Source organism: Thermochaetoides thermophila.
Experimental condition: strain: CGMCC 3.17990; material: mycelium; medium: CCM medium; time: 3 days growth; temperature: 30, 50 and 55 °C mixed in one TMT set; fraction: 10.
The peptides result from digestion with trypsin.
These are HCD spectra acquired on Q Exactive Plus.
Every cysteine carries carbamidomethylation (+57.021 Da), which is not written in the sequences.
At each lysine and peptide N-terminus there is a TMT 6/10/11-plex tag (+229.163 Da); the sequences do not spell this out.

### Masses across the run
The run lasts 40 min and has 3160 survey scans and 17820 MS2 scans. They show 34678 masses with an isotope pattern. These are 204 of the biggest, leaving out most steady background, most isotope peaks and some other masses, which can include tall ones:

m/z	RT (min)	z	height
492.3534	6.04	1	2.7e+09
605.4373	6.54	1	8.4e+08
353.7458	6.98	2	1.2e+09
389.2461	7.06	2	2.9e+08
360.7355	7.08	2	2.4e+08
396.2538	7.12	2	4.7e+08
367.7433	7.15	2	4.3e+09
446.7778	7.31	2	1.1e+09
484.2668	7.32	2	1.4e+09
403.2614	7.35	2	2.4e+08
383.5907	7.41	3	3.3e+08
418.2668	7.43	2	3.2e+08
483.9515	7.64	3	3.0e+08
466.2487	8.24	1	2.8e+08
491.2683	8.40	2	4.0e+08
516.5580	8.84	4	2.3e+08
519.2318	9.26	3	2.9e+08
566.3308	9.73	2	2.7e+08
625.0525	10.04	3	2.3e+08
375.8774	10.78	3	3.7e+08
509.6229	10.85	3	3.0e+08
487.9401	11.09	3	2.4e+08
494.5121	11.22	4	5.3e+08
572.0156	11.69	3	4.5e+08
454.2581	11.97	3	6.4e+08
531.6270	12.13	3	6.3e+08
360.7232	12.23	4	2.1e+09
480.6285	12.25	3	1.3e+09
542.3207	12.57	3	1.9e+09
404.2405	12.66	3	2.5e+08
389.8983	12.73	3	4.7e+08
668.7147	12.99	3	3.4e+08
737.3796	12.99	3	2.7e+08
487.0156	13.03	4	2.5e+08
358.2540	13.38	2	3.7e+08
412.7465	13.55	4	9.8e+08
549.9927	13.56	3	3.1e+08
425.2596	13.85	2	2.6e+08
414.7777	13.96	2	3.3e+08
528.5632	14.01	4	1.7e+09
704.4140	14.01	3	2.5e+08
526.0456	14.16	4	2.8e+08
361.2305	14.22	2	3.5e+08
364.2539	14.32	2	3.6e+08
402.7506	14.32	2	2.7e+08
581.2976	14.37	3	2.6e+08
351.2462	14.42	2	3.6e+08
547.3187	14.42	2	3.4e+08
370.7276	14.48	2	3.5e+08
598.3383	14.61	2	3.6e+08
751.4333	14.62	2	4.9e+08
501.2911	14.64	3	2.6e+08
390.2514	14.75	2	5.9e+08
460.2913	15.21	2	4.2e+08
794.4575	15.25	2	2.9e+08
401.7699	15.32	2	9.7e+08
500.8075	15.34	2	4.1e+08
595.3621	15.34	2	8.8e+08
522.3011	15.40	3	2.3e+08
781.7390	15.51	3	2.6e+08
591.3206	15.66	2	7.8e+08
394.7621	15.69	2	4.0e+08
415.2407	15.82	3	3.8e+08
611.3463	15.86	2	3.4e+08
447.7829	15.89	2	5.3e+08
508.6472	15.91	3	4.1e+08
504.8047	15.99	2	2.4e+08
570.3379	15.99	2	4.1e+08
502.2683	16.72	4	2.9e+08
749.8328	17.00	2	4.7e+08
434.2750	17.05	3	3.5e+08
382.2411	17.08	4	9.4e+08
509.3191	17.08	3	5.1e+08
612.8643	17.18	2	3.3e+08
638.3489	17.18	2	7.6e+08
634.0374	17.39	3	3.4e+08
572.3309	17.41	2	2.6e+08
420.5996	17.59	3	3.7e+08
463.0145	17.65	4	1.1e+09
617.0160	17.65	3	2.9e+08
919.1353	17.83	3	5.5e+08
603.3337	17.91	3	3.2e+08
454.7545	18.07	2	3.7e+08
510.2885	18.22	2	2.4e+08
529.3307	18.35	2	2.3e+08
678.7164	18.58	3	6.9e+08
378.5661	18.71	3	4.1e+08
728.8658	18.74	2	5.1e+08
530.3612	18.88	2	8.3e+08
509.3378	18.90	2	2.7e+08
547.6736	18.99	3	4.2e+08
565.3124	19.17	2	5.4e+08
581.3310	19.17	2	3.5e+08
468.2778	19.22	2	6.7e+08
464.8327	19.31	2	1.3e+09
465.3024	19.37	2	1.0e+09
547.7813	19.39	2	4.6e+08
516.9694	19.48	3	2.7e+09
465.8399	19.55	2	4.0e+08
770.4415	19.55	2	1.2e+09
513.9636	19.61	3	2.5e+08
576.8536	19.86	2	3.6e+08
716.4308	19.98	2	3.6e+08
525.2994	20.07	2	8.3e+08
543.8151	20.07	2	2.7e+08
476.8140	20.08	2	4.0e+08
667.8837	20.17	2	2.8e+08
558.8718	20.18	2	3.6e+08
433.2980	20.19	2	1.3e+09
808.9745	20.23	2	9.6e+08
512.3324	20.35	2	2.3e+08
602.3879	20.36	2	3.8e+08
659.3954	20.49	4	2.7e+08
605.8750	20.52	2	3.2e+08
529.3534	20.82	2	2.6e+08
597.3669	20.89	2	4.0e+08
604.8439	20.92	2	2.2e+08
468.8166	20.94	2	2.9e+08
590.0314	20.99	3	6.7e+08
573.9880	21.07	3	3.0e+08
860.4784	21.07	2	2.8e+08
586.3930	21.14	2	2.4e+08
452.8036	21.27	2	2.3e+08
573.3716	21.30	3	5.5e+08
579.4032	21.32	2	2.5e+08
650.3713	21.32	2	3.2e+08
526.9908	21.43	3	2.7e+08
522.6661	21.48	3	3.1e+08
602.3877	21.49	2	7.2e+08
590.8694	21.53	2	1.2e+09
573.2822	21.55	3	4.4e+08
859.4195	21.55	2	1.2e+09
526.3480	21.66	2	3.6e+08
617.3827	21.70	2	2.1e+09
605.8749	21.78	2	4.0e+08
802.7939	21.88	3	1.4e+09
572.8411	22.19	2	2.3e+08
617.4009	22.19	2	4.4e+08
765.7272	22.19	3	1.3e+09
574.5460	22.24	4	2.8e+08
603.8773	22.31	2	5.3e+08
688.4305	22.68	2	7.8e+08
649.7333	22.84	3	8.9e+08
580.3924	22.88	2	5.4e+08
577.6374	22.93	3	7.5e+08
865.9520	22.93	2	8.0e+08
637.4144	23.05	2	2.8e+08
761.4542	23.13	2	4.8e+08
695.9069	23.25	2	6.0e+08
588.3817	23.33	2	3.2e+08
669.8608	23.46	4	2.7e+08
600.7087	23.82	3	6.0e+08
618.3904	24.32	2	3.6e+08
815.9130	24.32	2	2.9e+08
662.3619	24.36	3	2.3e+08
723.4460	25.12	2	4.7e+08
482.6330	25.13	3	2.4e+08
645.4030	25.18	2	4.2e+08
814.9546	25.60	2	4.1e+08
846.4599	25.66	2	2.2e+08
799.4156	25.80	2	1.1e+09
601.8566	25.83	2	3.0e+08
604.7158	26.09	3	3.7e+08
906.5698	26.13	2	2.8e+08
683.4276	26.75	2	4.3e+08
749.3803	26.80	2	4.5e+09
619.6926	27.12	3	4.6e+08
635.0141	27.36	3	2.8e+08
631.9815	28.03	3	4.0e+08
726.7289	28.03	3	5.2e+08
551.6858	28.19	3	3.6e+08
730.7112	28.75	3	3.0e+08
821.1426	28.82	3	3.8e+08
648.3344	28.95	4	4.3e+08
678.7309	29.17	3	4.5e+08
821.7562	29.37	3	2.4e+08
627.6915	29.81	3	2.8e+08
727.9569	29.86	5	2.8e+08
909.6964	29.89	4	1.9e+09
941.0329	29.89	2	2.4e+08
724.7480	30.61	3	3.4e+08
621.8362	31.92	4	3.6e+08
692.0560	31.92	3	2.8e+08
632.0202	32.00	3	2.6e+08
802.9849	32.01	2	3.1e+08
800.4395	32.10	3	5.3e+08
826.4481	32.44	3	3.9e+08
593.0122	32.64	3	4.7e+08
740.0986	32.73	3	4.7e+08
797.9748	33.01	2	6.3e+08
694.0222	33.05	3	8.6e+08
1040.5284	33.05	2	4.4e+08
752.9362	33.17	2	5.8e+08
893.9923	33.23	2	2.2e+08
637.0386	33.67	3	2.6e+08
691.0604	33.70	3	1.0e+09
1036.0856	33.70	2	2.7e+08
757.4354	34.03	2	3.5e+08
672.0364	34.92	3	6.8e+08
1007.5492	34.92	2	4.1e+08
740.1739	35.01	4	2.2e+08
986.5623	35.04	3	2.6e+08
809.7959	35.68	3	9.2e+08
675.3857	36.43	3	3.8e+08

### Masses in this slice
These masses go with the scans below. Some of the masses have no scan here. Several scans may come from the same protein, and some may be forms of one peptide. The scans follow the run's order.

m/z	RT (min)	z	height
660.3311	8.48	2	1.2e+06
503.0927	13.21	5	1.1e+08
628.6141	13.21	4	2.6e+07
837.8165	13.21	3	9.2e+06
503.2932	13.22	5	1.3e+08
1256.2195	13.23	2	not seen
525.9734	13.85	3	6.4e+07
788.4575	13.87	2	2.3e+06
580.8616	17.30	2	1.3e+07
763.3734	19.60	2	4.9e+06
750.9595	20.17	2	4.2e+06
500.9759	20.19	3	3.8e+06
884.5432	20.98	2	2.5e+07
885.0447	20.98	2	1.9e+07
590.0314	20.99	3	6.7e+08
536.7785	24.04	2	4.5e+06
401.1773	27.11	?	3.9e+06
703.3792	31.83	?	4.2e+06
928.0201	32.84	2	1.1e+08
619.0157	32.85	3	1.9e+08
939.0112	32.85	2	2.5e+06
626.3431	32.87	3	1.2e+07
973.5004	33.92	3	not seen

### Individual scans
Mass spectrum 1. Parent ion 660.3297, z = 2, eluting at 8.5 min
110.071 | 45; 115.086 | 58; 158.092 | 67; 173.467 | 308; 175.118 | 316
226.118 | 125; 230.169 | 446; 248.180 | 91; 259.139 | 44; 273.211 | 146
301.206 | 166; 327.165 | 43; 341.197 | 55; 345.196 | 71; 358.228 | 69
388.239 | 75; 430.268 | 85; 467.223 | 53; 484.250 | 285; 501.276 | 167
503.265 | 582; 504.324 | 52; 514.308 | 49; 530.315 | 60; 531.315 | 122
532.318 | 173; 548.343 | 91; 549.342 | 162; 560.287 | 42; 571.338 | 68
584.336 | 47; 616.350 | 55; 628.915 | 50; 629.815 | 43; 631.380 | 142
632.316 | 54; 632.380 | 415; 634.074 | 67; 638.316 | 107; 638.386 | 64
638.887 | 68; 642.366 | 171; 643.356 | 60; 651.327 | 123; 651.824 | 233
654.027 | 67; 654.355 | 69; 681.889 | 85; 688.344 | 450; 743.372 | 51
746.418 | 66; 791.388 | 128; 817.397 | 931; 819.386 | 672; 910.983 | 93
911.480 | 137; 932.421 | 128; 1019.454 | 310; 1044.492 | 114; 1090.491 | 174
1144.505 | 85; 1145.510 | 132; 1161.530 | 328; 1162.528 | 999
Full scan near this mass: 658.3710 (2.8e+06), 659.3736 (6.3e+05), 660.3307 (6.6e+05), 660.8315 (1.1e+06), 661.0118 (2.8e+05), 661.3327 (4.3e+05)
Match: ASDGQMPQTR, 99%
Source protein: Elongation factor Tu (CTHT_0065730, G0SGB5, Chaetomium thermophilum)
Identified fragments: 175.118: y1, 501.276: y4, 632.316: y5, 817.397: y7, 932.421: y8, 1019.454: y9, 301.206: b1, 388.239: b2, 503.265: b3, 560.287: b4, 688.344: b5, 819.386: b6, 1044.492: b8, 158.092: y1-NH3, 259.139: y2-NH3, 484.250: y4-NH3, 273.211: a1, 791.388: a6, 651.327: precursor-H2O++, 226.118: int. PQ, 327.165: int. PQT, 230.169: intact tag

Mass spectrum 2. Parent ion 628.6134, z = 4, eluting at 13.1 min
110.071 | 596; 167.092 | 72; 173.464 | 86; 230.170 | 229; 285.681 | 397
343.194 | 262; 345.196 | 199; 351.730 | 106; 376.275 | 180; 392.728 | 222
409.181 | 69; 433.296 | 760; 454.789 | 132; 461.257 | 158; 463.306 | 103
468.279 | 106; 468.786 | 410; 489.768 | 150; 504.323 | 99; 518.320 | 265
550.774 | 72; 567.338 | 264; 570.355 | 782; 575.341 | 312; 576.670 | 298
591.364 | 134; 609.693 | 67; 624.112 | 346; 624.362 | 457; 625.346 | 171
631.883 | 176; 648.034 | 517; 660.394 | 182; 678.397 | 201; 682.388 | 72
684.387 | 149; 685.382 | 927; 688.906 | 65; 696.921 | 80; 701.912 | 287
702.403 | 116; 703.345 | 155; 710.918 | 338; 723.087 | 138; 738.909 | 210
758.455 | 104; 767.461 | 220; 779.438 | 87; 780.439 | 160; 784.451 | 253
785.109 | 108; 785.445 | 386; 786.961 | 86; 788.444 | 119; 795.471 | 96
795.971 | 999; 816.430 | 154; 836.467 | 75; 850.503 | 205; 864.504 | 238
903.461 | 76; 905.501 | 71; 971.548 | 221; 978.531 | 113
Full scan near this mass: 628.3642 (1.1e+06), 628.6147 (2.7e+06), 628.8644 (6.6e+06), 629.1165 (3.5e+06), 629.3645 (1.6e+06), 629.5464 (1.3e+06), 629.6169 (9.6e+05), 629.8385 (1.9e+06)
Match: DKPHVNIGTIGHVDHGK, 99%
Source protein: Elongation factor Tu (CTHT_0065730, G0SGB5, Chaetomium thermophilum)
Identified fragments: 376.275: y1, 433.296: y2, 570.355: y3, 285.681: y3++, 685.382: y4, 343.194: y4++, 784.451: y5, 392.728: y5++, 461.257: y6++, 978.531: y7, 489.768: y7++, 625.346: y10++, 738.909: y12++, 788.444: y13++, 905.501: y15++, 723.087: y16+++, 345.196: b1, 351.730: b2++, 468.786: b4++, 518.320: b5++, 575.341: b6++, 631.883: b7++, 660.394: b8++, 710.918: b9++, 767.461: b10++, 795.971: b11++, 864.504: b12++, 576.670: b12+++, 609.693: b13+++, 971.548: b14++, 648.034: b14+++, 779.438: y13-H2O++, 701.912: b9-H2O++, 702.403: b9-NH3++, 758.455: b10-H2O++, 786.961: b11-H2O++, 624.112: precursor-H2O++++, 624.362: precursor-NH3++++, 409.181: int. GHVD, 110.071: immonium H, 230.170: intact tag

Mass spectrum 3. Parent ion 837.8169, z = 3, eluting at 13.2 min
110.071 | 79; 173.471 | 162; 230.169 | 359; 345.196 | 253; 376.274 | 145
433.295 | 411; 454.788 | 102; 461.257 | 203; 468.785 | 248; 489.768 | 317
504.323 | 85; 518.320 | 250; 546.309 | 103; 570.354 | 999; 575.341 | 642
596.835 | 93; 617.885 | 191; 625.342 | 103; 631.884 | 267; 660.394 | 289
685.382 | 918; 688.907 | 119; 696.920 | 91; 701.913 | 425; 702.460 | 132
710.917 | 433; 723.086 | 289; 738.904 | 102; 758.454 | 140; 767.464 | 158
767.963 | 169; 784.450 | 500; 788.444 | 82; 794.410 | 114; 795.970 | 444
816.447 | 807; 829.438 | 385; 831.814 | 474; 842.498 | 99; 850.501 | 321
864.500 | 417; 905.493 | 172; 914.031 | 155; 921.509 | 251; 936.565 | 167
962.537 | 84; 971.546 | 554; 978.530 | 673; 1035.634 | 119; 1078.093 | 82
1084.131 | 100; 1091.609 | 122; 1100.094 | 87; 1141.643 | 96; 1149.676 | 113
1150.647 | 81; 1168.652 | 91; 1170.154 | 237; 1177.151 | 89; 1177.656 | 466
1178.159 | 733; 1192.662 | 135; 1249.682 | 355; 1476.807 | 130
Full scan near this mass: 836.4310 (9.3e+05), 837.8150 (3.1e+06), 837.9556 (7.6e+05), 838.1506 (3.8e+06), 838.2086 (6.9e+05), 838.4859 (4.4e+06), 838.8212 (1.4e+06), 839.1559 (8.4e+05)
The same neutral mass as scan 2, at another charge and at about the same time. The peaks in common include scan 2's y6++, y7, y7++, y10++, y12++, y13++, y15++ and y16+++.
Match: DKPHVNIGTIGHVDHGK, 99%
Source protein: Elongation factor Tu (CTHT_0065730, G0SGB5, Chaetomium thermophilum)
Identified fragments: 376.274: y1, 433.295: y2, 570.354: y3, 685.382: y4, 784.450: y5, 921.509: y6, 461.257: y6++, 978.530: y7, 489.768: y7++, 1091.609: y8, 546.309: y8++, 1192.662: y9, 596.835: y9++, 1249.682: y10, 625.342: y10++, 1476.807: y12, 738.904: y12++, 788.444: y13++, 905.493: y15++, 1084.131: y16++, 723.086: y16+++, 345.196: b1, 702.460: b2, 936.565: b4, 468.785: b4++, 1035.634: b5, 518.320: b5++, 1149.676: b6, 575.341: b6++, 631.884: b7++, 660.394: b8++, 710.917: b9++, 767.464: b10++, 795.970: b11++, 864.500: b12++, 914.031: b13++, 971.546: b14++, 701.913: b9-H2O++, 758.454: b10-H2O++, 962.537: b14-H2O++, 831.814: precursor-H2O+++, 110.071: immonium H, 230.169: intact tag, 767.963: b10++ isotope

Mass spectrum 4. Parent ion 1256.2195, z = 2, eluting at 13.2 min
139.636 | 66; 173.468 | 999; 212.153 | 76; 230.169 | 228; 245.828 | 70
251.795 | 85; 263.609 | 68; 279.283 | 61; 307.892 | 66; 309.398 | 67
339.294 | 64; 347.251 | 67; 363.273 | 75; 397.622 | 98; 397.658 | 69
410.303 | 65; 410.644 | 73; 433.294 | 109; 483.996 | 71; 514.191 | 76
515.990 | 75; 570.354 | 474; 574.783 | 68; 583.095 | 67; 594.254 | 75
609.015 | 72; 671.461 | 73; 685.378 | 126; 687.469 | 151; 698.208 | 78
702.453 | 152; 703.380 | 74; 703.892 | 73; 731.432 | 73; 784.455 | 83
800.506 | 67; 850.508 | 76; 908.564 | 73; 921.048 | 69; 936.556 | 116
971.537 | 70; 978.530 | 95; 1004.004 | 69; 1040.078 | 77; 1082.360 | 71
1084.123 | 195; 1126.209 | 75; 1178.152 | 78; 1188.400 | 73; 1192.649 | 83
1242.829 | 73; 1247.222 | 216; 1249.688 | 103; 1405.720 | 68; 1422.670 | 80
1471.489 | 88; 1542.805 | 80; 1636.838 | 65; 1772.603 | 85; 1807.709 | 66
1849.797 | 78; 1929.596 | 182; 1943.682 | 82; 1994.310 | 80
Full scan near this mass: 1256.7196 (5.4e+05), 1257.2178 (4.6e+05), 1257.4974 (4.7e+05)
The same neutral mass as scan 2, in a different charge state and at about the same time. Recurring here: that scan's b14++, y2, y3, y4, y5 and y7.
Match: DKPHVNIGTIGHVDHGK, 99%
Source protein: Elongation factor Tu (CTHT_0065730, G0SGB5, Chaetomium thermophilum)
Identified fragments: 433.294: y2, 570.354: y3, 685.378: y4, 784.455: y5, 978.530: y7, 1192.649: y9, 1249.688: y10, 1084.123: y16++, 702.453: b2, 936.556: b4, 971.537: b14++, 1040.078: b15++, 908.564: a4, 1247.222: precursor-H2O++, 230.169: intact tag

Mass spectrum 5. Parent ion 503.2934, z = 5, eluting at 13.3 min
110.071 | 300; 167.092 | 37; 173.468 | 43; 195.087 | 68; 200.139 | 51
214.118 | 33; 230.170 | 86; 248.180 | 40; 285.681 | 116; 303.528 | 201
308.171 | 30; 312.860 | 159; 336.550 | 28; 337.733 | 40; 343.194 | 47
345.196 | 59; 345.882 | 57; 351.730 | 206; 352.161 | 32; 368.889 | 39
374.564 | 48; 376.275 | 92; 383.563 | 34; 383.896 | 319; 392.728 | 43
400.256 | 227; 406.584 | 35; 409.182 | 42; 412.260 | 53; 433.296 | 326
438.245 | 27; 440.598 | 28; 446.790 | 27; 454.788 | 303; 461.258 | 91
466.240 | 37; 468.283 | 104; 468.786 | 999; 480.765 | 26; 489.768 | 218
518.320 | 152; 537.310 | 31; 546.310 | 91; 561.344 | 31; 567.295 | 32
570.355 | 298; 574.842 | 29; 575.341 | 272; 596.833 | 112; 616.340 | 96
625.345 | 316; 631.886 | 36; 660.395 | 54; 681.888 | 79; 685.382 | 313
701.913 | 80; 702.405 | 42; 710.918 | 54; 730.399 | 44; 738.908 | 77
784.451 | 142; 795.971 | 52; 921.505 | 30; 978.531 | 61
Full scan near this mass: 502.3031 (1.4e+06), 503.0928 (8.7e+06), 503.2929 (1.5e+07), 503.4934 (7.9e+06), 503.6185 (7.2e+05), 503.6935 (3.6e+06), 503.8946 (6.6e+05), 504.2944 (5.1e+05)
Match: DKPHVNIGTIGHVDHGK picked at isotope +1, 99%
Source protein: Elongation factor Tu (CTHT_0065730, G0SGB5, Chaetomium thermophilum)
Identified fragments: 376.275: y1, 433.296: y2, 570.355: y3, 285.681: y3++, 685.382: y4, 343.194: y4++, 784.451: y5, 392.728: y5++, 921.505: y6, 461.258: y6++, 978.531: y7, 489.768: y7++, 546.310: y8++, 596.833: y9++, 625.345: y10++, 681.888: y11++, 738.908: y12++, 345.196: b1, 351.730: b2++, 400.256: b3++, 468.786: b4++, 312.860: b4+++, 518.320: b5++, 345.882: b5+++, 575.341: b6++, 383.896: b6+++, 631.886: b7++, 660.395: b8++, 440.598: b8+++, 710.918: b9++, 795.971: b11++, 480.765: y7-H2O++, 537.310: y8-H2O++, 616.340: y10-H2O++, 730.399: y12-NH3++, 701.913: b9-H2O++, 702.405: b9-NH3++, 167.092: int. GH-CO, 195.087: int. GH, 214.118: int. VN, 308.171: int. IGH, 352.161: int. HVD, 409.182: int. GHVD, 110.071: immonium H, 230.170: intact tag

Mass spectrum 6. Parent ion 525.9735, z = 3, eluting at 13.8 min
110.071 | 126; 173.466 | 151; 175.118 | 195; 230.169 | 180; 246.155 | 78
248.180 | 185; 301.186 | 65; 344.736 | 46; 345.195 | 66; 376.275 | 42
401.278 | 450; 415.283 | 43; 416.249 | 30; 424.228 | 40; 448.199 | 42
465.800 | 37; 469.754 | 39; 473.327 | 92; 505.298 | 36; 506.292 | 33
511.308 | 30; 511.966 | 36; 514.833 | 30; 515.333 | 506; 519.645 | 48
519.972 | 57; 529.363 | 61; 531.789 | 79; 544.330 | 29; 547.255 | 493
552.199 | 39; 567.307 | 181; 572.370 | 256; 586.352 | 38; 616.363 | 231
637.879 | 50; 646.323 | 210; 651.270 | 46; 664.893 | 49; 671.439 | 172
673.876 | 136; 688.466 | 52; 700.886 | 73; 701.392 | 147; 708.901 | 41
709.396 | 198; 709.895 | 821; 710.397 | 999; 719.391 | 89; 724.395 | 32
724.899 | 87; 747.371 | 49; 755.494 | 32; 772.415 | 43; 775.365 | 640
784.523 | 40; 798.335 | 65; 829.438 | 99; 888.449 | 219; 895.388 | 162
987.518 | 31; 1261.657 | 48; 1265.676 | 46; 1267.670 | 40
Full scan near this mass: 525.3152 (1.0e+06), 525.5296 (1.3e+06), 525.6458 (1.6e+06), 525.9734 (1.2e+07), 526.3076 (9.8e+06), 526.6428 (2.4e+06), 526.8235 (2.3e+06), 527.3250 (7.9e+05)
Match: DSDVEIVGKR, 99%
Source protein: Elongation factor Tu (CTHT_0065730, G0SGB5, Chaetomium thermophilum)
Identified fragments: 175.118: y1, 688.466: y4, 344.736: y4++, 401.278: y5++, 465.800: y6++, 515.333: y7++, 616.363: y9++, 345.195: b1, 547.255: b3, 646.323: b4, 775.365: b5, 888.449: b6, 987.518: b7, 572.370: y3-NH3, 671.439: y4-NH3, 784.523: y5-NH3, 747.371: a5, 519.972: precursor-H2O+++, 415.283: int. GK, 230.169: intact tag

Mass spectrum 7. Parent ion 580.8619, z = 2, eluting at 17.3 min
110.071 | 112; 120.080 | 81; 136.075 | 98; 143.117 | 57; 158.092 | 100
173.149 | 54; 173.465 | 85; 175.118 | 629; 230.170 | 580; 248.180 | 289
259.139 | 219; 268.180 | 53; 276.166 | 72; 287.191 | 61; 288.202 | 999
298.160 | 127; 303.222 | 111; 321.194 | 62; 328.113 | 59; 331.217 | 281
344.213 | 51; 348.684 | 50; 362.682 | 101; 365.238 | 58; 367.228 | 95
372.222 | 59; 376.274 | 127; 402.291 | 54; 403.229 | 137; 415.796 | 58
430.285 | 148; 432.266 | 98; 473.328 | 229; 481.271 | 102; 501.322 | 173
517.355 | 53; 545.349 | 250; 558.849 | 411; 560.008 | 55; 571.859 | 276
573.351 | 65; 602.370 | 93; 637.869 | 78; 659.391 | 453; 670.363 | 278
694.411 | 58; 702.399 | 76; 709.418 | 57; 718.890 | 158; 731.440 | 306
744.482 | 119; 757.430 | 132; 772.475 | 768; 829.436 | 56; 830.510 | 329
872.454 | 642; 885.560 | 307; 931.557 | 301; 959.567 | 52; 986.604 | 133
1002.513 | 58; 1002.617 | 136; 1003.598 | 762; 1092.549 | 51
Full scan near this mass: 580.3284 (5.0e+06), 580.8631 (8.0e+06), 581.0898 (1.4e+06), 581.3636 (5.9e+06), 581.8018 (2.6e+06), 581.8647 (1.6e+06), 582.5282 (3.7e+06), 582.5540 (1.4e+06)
Match: TVATGLITR, 99%
Source protein: Elongation factor Tu (CTHT_0065730, G0SGB5, Chaetomium thermophilum)
Identified fragments: 175.118: y1, 276.166: y2, 731.440: y7, 830.510: y8, 331.217: b1, 430.285: b2, 501.322: b3, 602.370: b4, 659.391: b5, 772.475: b6, 885.560: b7, 986.604: b8, 158.092: y1-NH3, 259.139: y2-NH3, 372.222: y3-NH3, 303.222: a1, 402.291: a2, 473.328: a3, 744.482: a6, 571.859: precursor-H2O++, 230.170: intact tag

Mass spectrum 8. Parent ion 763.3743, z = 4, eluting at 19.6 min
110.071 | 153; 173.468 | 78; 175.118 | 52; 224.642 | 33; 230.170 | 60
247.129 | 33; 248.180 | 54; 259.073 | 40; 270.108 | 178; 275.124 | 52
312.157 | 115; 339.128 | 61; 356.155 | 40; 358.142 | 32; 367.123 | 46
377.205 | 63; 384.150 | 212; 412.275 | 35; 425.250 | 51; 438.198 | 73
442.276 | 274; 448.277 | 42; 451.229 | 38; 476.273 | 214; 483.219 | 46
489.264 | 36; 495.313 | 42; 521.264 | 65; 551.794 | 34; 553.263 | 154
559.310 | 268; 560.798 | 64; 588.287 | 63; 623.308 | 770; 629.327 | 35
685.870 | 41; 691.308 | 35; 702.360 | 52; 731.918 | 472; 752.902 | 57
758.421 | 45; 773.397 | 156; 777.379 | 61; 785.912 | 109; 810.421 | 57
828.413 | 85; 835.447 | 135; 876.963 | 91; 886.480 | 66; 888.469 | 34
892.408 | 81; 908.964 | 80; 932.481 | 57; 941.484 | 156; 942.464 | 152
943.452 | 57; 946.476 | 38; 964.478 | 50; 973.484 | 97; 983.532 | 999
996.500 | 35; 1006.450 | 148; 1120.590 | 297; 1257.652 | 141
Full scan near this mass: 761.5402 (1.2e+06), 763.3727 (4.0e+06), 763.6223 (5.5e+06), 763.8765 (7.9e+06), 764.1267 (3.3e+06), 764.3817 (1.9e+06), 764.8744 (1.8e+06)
Match: M(diox)VMPGDNVEM(ox)VAEIHHPIAMEPGLR, 55%; alternatively MVM(diox)PGDNVEM(ox)VAEIHHPIAMEPGLR, 30%
The fragments leave the site open.
Source protein: Elongation factor Tu (CTHT_0065730, G0SGB5, Chaetomium thermophilum)
Identified fragments (top candidate): 175.118: y1, 442.276: y4, 702.360: y6, 773.397: y7, 886.480: y8, 983.532: y9, 1120.590: y10, 560.798: y10++, 1257.652: y11, 629.327: y11++, 685.870: y12++, 785.912: y14++, 835.447: y15++, 908.964: y16++, 973.484: y17++, 623.308: b3, 777.379: b5, 892.408: b6, 1006.450: b7, 425.250: y4-NH3, 551.794: y10-H2O++, 876.963: y16-CH4SO++, 941.484: y17-CH4SO++, 964.478: y17-H2O++, 247.129: int. HH-CO, 270.108: int. PGD, 275.124: int. HH, 358.142: int. MEP, 384.150: int. PGDN, 451.229: int. AEIH, 483.219: int. PGDNV, 110.071: immonium H, 230.170: intact tag

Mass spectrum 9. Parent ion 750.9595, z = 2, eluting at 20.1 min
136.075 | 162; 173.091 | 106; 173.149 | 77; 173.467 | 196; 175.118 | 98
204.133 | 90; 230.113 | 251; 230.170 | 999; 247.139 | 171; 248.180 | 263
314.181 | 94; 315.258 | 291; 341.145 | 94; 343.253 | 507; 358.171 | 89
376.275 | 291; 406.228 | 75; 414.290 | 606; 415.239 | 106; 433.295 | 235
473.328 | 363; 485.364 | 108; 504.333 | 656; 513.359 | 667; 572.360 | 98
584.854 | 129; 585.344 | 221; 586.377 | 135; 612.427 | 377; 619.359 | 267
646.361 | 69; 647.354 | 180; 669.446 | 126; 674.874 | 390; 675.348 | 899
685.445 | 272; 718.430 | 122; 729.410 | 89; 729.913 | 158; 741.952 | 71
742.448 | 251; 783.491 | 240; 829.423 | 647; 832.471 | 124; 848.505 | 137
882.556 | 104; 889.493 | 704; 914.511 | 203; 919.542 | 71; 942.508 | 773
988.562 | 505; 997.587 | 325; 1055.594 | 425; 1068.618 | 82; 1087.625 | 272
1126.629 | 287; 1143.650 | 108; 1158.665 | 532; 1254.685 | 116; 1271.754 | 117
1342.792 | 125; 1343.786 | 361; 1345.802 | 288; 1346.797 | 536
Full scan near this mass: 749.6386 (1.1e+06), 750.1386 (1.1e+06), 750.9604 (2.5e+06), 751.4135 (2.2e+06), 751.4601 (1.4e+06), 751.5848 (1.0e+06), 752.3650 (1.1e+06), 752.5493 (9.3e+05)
Match: IAVVGNVDAGK, 99%
Source protein: GTP-binding protein 1-like protein (CTHT_0071710, G0SFQ3, Chaetomium thermophilum)
Identified fragments: 376.275: y1, 433.295: y2, 504.333: y3, 619.359: y4, 718.430: y5, 832.471: y6, 889.493: y7, 988.562: y8, 1087.625: y9, 1158.665: y10, 343.253: b1, 414.290: b2, 513.359: b3, 612.427: b4, 669.446: b5, 783.491: b6, 882.556: b7, 997.587: b8, 1068.618: b9, 315.258: a1, 485.364: a3, 741.952: precursor-H2O++, 742.448: precursor-NH3++, 230.170: intact tag

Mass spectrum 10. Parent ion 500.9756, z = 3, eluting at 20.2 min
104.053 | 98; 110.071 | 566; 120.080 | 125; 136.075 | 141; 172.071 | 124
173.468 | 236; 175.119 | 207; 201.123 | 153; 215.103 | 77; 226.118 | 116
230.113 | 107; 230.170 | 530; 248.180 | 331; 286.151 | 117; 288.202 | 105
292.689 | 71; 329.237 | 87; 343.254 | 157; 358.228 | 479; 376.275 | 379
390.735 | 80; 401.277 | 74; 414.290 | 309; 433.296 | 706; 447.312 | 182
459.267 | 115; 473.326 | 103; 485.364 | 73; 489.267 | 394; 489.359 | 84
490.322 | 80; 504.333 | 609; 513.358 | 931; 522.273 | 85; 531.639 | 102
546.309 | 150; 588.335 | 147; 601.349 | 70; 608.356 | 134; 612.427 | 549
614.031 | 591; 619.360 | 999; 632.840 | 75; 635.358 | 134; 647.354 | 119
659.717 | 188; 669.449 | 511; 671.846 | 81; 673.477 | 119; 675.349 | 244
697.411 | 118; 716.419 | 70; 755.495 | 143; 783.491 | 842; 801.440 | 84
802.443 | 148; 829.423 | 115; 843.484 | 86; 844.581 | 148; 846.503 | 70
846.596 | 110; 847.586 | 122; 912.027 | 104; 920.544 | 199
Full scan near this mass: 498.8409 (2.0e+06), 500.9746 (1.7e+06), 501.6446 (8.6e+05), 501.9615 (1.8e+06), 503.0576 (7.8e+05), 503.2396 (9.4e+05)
Same neutral mass as scan 9, at another charge and at about the same time. Shared peaks include that scan's b3, b4, b5, b6, y1, y2, y3 and y4.
Match: IAVVGNVDAGK, 99%
Source protein: GTP-binding protein 1-like protein (CTHT_0071710, G0SFQ3, Chaetomium thermophilum)
Identified fragments: 376.275: y1, 433.296: y2, 504.333: y3, 619.360: y4, 343.254: b1, 414.290: b2, 513.358: b3, 612.427: b4, 669.449: b5, 783.491: b6, 601.349: y4-H2O, 485.364: a3, 755.495: a6, 172.071: int. GN, 215.103: int. VD, 230.170: intact tag

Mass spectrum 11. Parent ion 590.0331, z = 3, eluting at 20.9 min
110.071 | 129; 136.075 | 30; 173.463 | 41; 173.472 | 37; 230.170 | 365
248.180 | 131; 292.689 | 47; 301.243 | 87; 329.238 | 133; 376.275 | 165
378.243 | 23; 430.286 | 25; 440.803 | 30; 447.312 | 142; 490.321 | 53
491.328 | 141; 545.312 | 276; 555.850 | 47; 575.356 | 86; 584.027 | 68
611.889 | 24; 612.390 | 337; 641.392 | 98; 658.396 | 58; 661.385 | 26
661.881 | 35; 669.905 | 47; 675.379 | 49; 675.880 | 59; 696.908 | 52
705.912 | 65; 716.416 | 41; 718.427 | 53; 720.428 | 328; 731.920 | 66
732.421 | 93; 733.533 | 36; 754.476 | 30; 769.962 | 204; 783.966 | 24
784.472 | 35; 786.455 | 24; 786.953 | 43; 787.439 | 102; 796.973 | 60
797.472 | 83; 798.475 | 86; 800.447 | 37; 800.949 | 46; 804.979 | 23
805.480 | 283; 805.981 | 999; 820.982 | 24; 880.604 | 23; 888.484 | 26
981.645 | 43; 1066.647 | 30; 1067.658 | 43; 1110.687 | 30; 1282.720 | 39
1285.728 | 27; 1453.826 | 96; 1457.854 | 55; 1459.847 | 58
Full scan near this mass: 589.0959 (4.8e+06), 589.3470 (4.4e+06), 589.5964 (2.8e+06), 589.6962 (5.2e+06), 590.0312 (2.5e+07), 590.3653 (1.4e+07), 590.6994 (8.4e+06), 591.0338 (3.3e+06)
Match: VTDIETFKK, 99%
Source protein: Elongation factor Tu (CTHT_0065730, G0SGB5, Chaetomium thermophilum)
Identified fragments: 376.275: y1, 733.533: y2, 880.604: y3, 440.803: y3++, 981.645: y4, 491.328: y4++, 1110.687: y5, 555.850: y5++, 612.390: y6++, 669.905: y7++, 720.428: y8++, 329.238: b1, 430.286: b2, 545.312: b3, 658.396: b4, 787.439: b5, 888.484: b6, 696.908: b8++, 661.385: y7-NH3++, 301.243: a1, 584.027: precursor-H2O+++, 230.170: intact tag, 661.881: y7-NH3++ isotope

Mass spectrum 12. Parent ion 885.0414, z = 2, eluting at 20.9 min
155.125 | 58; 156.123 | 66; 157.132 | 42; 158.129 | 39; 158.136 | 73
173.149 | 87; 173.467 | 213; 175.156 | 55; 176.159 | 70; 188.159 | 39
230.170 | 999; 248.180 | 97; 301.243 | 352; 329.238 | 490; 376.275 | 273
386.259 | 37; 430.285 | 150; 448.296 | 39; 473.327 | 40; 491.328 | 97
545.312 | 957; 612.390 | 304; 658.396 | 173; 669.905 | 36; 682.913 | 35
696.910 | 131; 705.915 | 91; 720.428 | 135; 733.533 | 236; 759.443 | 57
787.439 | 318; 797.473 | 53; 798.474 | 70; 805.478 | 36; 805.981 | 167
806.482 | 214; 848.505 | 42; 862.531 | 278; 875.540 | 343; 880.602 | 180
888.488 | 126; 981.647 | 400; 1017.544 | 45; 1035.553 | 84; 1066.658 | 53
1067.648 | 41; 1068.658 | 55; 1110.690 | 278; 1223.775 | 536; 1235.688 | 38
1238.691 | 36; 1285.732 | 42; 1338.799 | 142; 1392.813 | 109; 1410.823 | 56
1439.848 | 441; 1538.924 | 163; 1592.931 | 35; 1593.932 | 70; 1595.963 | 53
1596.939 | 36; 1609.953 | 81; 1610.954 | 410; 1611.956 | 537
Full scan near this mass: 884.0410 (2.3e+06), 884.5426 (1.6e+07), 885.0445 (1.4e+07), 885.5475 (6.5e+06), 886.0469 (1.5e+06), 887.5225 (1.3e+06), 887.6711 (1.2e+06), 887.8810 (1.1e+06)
Match: VTDIETFKK picked at isotope +1, 99%
Source protein: Elongation factor Tu (CTHT_0065730, G0SGB5, Chaetomium thermophilum)
Identified fragments: 376.275: y1, 733.533: y2, 880.602: y3, 981.647: y4, 491.328: y4++, 1110.690: y5, 1223.775: y6, 612.390: y6++, 1338.799: y7, 669.905: y7++, 1439.848: y8, 720.428: y8++, 329.238: b1, 430.285: b2, 545.312: b3, 658.396: b4, 787.439: b5, 888.488: b6, 1035.553: b7, 1392.813: b8, 696.910: b8++, 1017.544: b7-H2O, 301.243: a1, 759.443: a5, 875.540: precursor-H2O++, 230.170: intact tag

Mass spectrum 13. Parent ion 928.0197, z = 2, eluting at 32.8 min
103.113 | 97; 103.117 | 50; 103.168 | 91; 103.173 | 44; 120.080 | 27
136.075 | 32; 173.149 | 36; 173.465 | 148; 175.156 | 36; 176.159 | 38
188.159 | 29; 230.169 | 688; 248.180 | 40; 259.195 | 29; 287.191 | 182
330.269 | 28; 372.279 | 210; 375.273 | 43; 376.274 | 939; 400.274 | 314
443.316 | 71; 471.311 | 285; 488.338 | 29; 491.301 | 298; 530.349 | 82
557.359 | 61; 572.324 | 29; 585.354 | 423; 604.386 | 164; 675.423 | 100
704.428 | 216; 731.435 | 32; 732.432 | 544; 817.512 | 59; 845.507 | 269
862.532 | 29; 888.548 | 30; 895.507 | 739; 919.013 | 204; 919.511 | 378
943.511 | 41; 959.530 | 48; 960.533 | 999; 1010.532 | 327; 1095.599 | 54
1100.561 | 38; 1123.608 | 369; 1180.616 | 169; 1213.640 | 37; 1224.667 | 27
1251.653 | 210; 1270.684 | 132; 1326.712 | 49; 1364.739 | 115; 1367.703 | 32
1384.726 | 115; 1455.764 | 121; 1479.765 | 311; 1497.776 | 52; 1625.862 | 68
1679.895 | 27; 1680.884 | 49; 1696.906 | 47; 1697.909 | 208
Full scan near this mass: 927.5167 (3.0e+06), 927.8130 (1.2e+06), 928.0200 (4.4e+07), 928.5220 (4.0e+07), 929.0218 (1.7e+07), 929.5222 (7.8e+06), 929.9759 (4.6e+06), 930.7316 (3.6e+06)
Match: GLANFLDYGAIDK, 99%
Source protein: Elongation factor Tu (CTHT_0065730, G0SGB5, Chaetomium thermophilum)
Identified fragments: 376.274: y1, 491.301: y2, 604.386: y3, 675.423: y4, 895.507: y6, 1010.532: y7, 1270.684: y9, 1384.726: y10, 1455.764: y11, 287.191: b1, 400.274: b2, 471.311: b3, 585.354: b4, 845.507: b6, 960.533: b7, 1180.616: b9, 1251.653: b10, 1364.739: b11, 1479.765: b12, 1367.703: y10-NH3, 943.511: b7-NH3, 259.195: a1, 372.279: a2, 443.316: a3, 557.359: a4, 817.512: a6, 919.013: precursor-H2O++, 919.511: precursor-NH3++, 120.080: immonium F, 136.075: immonium Y, 230.169: intact tag

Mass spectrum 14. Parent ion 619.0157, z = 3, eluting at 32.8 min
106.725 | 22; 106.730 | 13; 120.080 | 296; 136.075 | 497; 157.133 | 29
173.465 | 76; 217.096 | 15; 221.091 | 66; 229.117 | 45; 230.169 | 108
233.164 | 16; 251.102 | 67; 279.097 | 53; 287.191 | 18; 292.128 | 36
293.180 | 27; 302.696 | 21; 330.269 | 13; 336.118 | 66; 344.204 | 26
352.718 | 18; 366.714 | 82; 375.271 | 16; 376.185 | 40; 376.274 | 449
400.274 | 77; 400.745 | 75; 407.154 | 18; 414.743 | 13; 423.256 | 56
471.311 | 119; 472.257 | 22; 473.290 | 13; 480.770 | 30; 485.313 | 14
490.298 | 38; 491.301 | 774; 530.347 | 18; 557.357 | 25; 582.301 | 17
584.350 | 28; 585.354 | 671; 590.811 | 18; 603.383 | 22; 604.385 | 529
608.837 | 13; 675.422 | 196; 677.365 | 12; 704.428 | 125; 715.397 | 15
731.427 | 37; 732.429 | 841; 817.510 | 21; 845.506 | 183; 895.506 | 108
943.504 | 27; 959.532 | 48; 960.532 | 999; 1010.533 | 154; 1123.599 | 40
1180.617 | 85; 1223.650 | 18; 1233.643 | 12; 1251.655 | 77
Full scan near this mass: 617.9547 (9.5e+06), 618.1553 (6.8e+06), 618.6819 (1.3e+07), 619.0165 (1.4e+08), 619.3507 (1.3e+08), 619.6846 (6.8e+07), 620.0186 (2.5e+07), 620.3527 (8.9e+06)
Same neutral mass as scan 13, in a different charge state and at about the same time. Shared peaks include scan 13's b9, b10, y1, y2, y3, y4, y6 and y7.
Match: GLANFLDYGAIDK, 99%
Source protein: Elongation factor Tu (CTHT_0065730, G0SGB5, Chaetomium thermophilum)
Identified fragments: 376.274: y1, 491.301: y2, 604.385: y3, 302.696: y3++, 675.422: y4, 895.506: y6, 1010.533: y7, 287.191: b1, 400.274: b2, 471.311: b3, 585.354: b4, 732.429: b5, 845.506: b6, 960.532: b7, 1123.599: b8, 1180.617: b9, 1251.655: b10, 473.290: y2-H2O, 715.397: b5-NH3, 943.504: b7-NH3, 1233.643: b10-H2O, 557.357: a4, 704.428: a5, 817.510: a6, 221.091: int. YG, 229.117: int. LD, 251.102: int. DY-CO, 279.097: int. DY, 292.128: int. YGA, 336.118: int. DYG, 376.185: int. FLD, 407.154: int. DYGA, 120.080: immonium F, 136.075: immonium Y, 230.169: intact tag

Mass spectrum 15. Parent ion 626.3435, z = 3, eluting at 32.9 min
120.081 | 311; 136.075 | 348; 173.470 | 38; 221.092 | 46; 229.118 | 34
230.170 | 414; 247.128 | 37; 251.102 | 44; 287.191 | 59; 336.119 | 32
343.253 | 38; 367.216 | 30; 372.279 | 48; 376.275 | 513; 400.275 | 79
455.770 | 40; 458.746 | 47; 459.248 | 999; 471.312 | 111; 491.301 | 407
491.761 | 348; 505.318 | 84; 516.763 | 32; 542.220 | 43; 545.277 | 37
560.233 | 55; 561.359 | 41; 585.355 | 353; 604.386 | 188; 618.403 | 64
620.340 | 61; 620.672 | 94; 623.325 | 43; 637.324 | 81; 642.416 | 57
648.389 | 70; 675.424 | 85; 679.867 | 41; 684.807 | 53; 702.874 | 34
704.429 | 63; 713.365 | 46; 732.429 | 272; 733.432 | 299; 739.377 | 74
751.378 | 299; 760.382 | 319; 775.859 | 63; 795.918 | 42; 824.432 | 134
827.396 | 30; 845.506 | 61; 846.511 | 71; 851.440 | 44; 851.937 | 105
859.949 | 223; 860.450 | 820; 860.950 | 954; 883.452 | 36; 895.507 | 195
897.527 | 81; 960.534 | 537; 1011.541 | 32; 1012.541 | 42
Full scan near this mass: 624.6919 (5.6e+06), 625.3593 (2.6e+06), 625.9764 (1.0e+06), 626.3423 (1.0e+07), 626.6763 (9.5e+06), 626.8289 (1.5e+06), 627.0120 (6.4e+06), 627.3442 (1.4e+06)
Compared with scan 14, this peptide measures about 21.98 Da heavier. Shared peaks include that scan's b4, b5, b6, y1, y2, y3, y4 and y6.
Match: GLANFLDYGAIDK, carrying a sodium ion in place of a proton (+21.982 Da) at an undetermined site, 90%
Source protein: Elongation factor Tu (CTHT_0065730, G0SGB5, Chaetomium thermophilum)
Identified fragments: 376.275: y1, 491.301: y2, 604.386: y3, 675.424: y4, 895.507: y6, 516.763: y7++, 739.377: y11++, 795.918: y12++, 287.191: b1, 400.275: b2, 471.312: b3, 585.355: b4, 732.429: b5, 845.506: b6, 372.279: a2, 704.429: a5, 620.340: precursor-H2O+++, 620.672: precursor-NH3+++, 120.081: immonium F, 136.075: immonium Y, 230.170: intact tag

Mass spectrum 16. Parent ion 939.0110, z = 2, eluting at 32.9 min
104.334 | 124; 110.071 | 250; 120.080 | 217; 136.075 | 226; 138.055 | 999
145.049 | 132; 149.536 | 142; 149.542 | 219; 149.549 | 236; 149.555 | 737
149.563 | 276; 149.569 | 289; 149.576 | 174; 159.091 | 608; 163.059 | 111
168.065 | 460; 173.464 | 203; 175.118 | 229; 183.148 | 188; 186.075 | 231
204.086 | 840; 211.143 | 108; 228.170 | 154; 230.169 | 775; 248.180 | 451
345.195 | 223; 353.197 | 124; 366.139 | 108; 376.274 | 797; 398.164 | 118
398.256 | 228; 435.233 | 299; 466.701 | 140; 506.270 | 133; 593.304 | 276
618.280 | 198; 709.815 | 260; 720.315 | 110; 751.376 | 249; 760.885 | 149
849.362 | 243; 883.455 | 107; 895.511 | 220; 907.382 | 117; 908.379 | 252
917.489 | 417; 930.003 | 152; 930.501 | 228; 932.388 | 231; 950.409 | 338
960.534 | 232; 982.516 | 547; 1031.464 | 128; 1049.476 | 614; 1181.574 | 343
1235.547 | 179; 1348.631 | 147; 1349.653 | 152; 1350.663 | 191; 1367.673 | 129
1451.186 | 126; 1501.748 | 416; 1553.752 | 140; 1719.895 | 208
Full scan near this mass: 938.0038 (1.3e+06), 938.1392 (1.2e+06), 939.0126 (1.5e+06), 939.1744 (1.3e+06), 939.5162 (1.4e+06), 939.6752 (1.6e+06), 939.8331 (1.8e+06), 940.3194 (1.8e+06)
Match: unassigned

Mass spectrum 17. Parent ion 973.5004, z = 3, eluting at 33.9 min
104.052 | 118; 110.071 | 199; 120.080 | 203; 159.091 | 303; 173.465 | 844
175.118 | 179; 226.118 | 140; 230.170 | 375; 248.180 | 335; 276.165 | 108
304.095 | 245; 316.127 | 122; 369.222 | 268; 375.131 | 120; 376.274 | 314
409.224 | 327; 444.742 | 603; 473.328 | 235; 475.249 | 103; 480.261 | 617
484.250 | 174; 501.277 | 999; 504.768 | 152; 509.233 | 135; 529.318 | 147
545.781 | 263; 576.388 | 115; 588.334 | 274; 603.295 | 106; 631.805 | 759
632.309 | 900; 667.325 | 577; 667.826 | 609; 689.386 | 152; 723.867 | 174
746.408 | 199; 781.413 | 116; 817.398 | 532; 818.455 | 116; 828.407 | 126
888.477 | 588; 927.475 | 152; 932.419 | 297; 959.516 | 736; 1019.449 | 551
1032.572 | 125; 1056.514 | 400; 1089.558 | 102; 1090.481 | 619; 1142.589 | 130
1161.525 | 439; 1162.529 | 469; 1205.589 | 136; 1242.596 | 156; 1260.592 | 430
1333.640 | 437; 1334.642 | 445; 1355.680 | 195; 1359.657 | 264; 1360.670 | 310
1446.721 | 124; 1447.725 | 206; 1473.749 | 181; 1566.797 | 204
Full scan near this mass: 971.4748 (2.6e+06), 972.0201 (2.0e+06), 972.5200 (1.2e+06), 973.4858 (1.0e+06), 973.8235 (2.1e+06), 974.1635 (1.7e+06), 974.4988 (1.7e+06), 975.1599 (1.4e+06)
Compared with scan 1, this peptide measures about 1598.83 Da heavier. The peaks in common include that scan's y1, y4, y5, y7, y8 and y9.
Match: NMITGAAAMDGAIIVVAASDGQMPQTR, 90%
Source protein: Elongation factor Tu (CTHT_0065730, G0SGB5, Chaetomium thermophilum)
Identified fragments: 175.118: y1, 276.165: y2, 501.277: y4, 632.309: y5, 817.398: y7, 932.419: y8, 1019.449: y9, 1090.481: y10, 1161.525: y11, 1260.592: y12, 1359.657: y13, 475.249: b2, 588.334: b3, 689.386: b4, 746.408: b5, 888.477: b7, 959.516: b8, 1205.589: b10, 1333.640: b12, 1446.721: b13, 484.250: y4-NH3, 1242.596: y12-H2O, 226.118: int. PQ, 304.095: int. MDG, 375.131: int. AMDG, 104.052: immonium M, 230.170: intact tag, 1162.529: y11 isotope, 1334.642: b12 isotope, 1360.670: y13 isotope, 1447.725: b13 isotope
Probably mixed in: NSSYFVEWIPNNVQTALCSIPPR (3+, m/z 974.50): 369.222: y3, 828.407: b5, 927.475: b6, 1056.514: b7, 1142.589: y10, 1355.680: b9, 1566.797: y14

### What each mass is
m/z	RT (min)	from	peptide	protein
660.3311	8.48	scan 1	ASDGQMPQTR	Elongation factor Tu (G0SGB5)
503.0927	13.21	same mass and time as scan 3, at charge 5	DKPHVNIGTIGHVDHGK	Elongation factor Tu (G0SGB5)
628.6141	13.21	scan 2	DKPHVNIGTIGHVDHGK	Elongation factor Tu (G0SGB5)
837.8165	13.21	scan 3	DKPHVNIGTIGHVDHGK	Elongation factor Tu (G0SGB5)
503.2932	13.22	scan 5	DKPHVNIGTIGHVDHGK picked at isotope +1	Elongation factor Tu (G0SGB5)
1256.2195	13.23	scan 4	DKPHVNIGTIGHVDHGK	Elongation factor Tu (G0SGB5)
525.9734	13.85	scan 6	DSDVEIVGKR	Elongation factor Tu (G0SGB5)
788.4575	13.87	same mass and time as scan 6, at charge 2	DSDVEIVGKR	Elongation factor Tu (G0SGB5)
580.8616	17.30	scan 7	TVATGLITR	Elongation factor Tu (G0SGB5)
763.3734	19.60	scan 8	M(diox)VMPGDNVEM(ox)VAEIHHPIAMEPGLR (site uncertain)	Elongation factor Tu (G0SGB5)
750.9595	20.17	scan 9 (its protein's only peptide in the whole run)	IAVVGNVDAGK	GTP-binding protein 1-like protein (G0SFQ3) (rests on one peptide)
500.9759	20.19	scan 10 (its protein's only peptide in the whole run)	IAVVGNVDAGK	GTP-binding protein 1-like protein (G0SFQ3) (rests on one peptide)
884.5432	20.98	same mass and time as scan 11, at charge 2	VTDIETFKK	Elongation factor Tu (G0SGB5)
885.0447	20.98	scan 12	VTDIETFKK picked at isotope +1	Elongation factor Tu (G0SGB5)
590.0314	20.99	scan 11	VTDIETFKK	Elongation factor Tu (G0SGB5)
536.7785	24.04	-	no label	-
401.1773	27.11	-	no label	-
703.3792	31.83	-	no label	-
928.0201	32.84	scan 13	GLANFLDYGAIDK	Elongation factor Tu (G0SGB5)
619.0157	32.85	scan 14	GLANFLDYGAIDK	Elongation factor Tu (G0SGB5)
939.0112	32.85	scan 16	no label	-
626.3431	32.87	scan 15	GLANFLDYGAIDK and a sodium ion in place of a proton (+21.982 Da), position not fixed by the fragments	Elongation factor Tu (G0SGB5)
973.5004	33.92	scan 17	NMITGAAAMDGAIIVVAASDGQMPQTR	Elongation factor Tu (G0SGB5)

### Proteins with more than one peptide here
- Scans 1, 2, 3, 4, 5, 6, 7, 8, 11, 12, 13, 14, 15 and 17: 8 peptides of Elongation factor Tu (CTHT_0065730, G0SGB5, Chaetomium thermophilum). These scans cover residues 51-67, 82-94, 133-159, 284-293, 301-309, 400-424 and 433-441 of its 444 residues.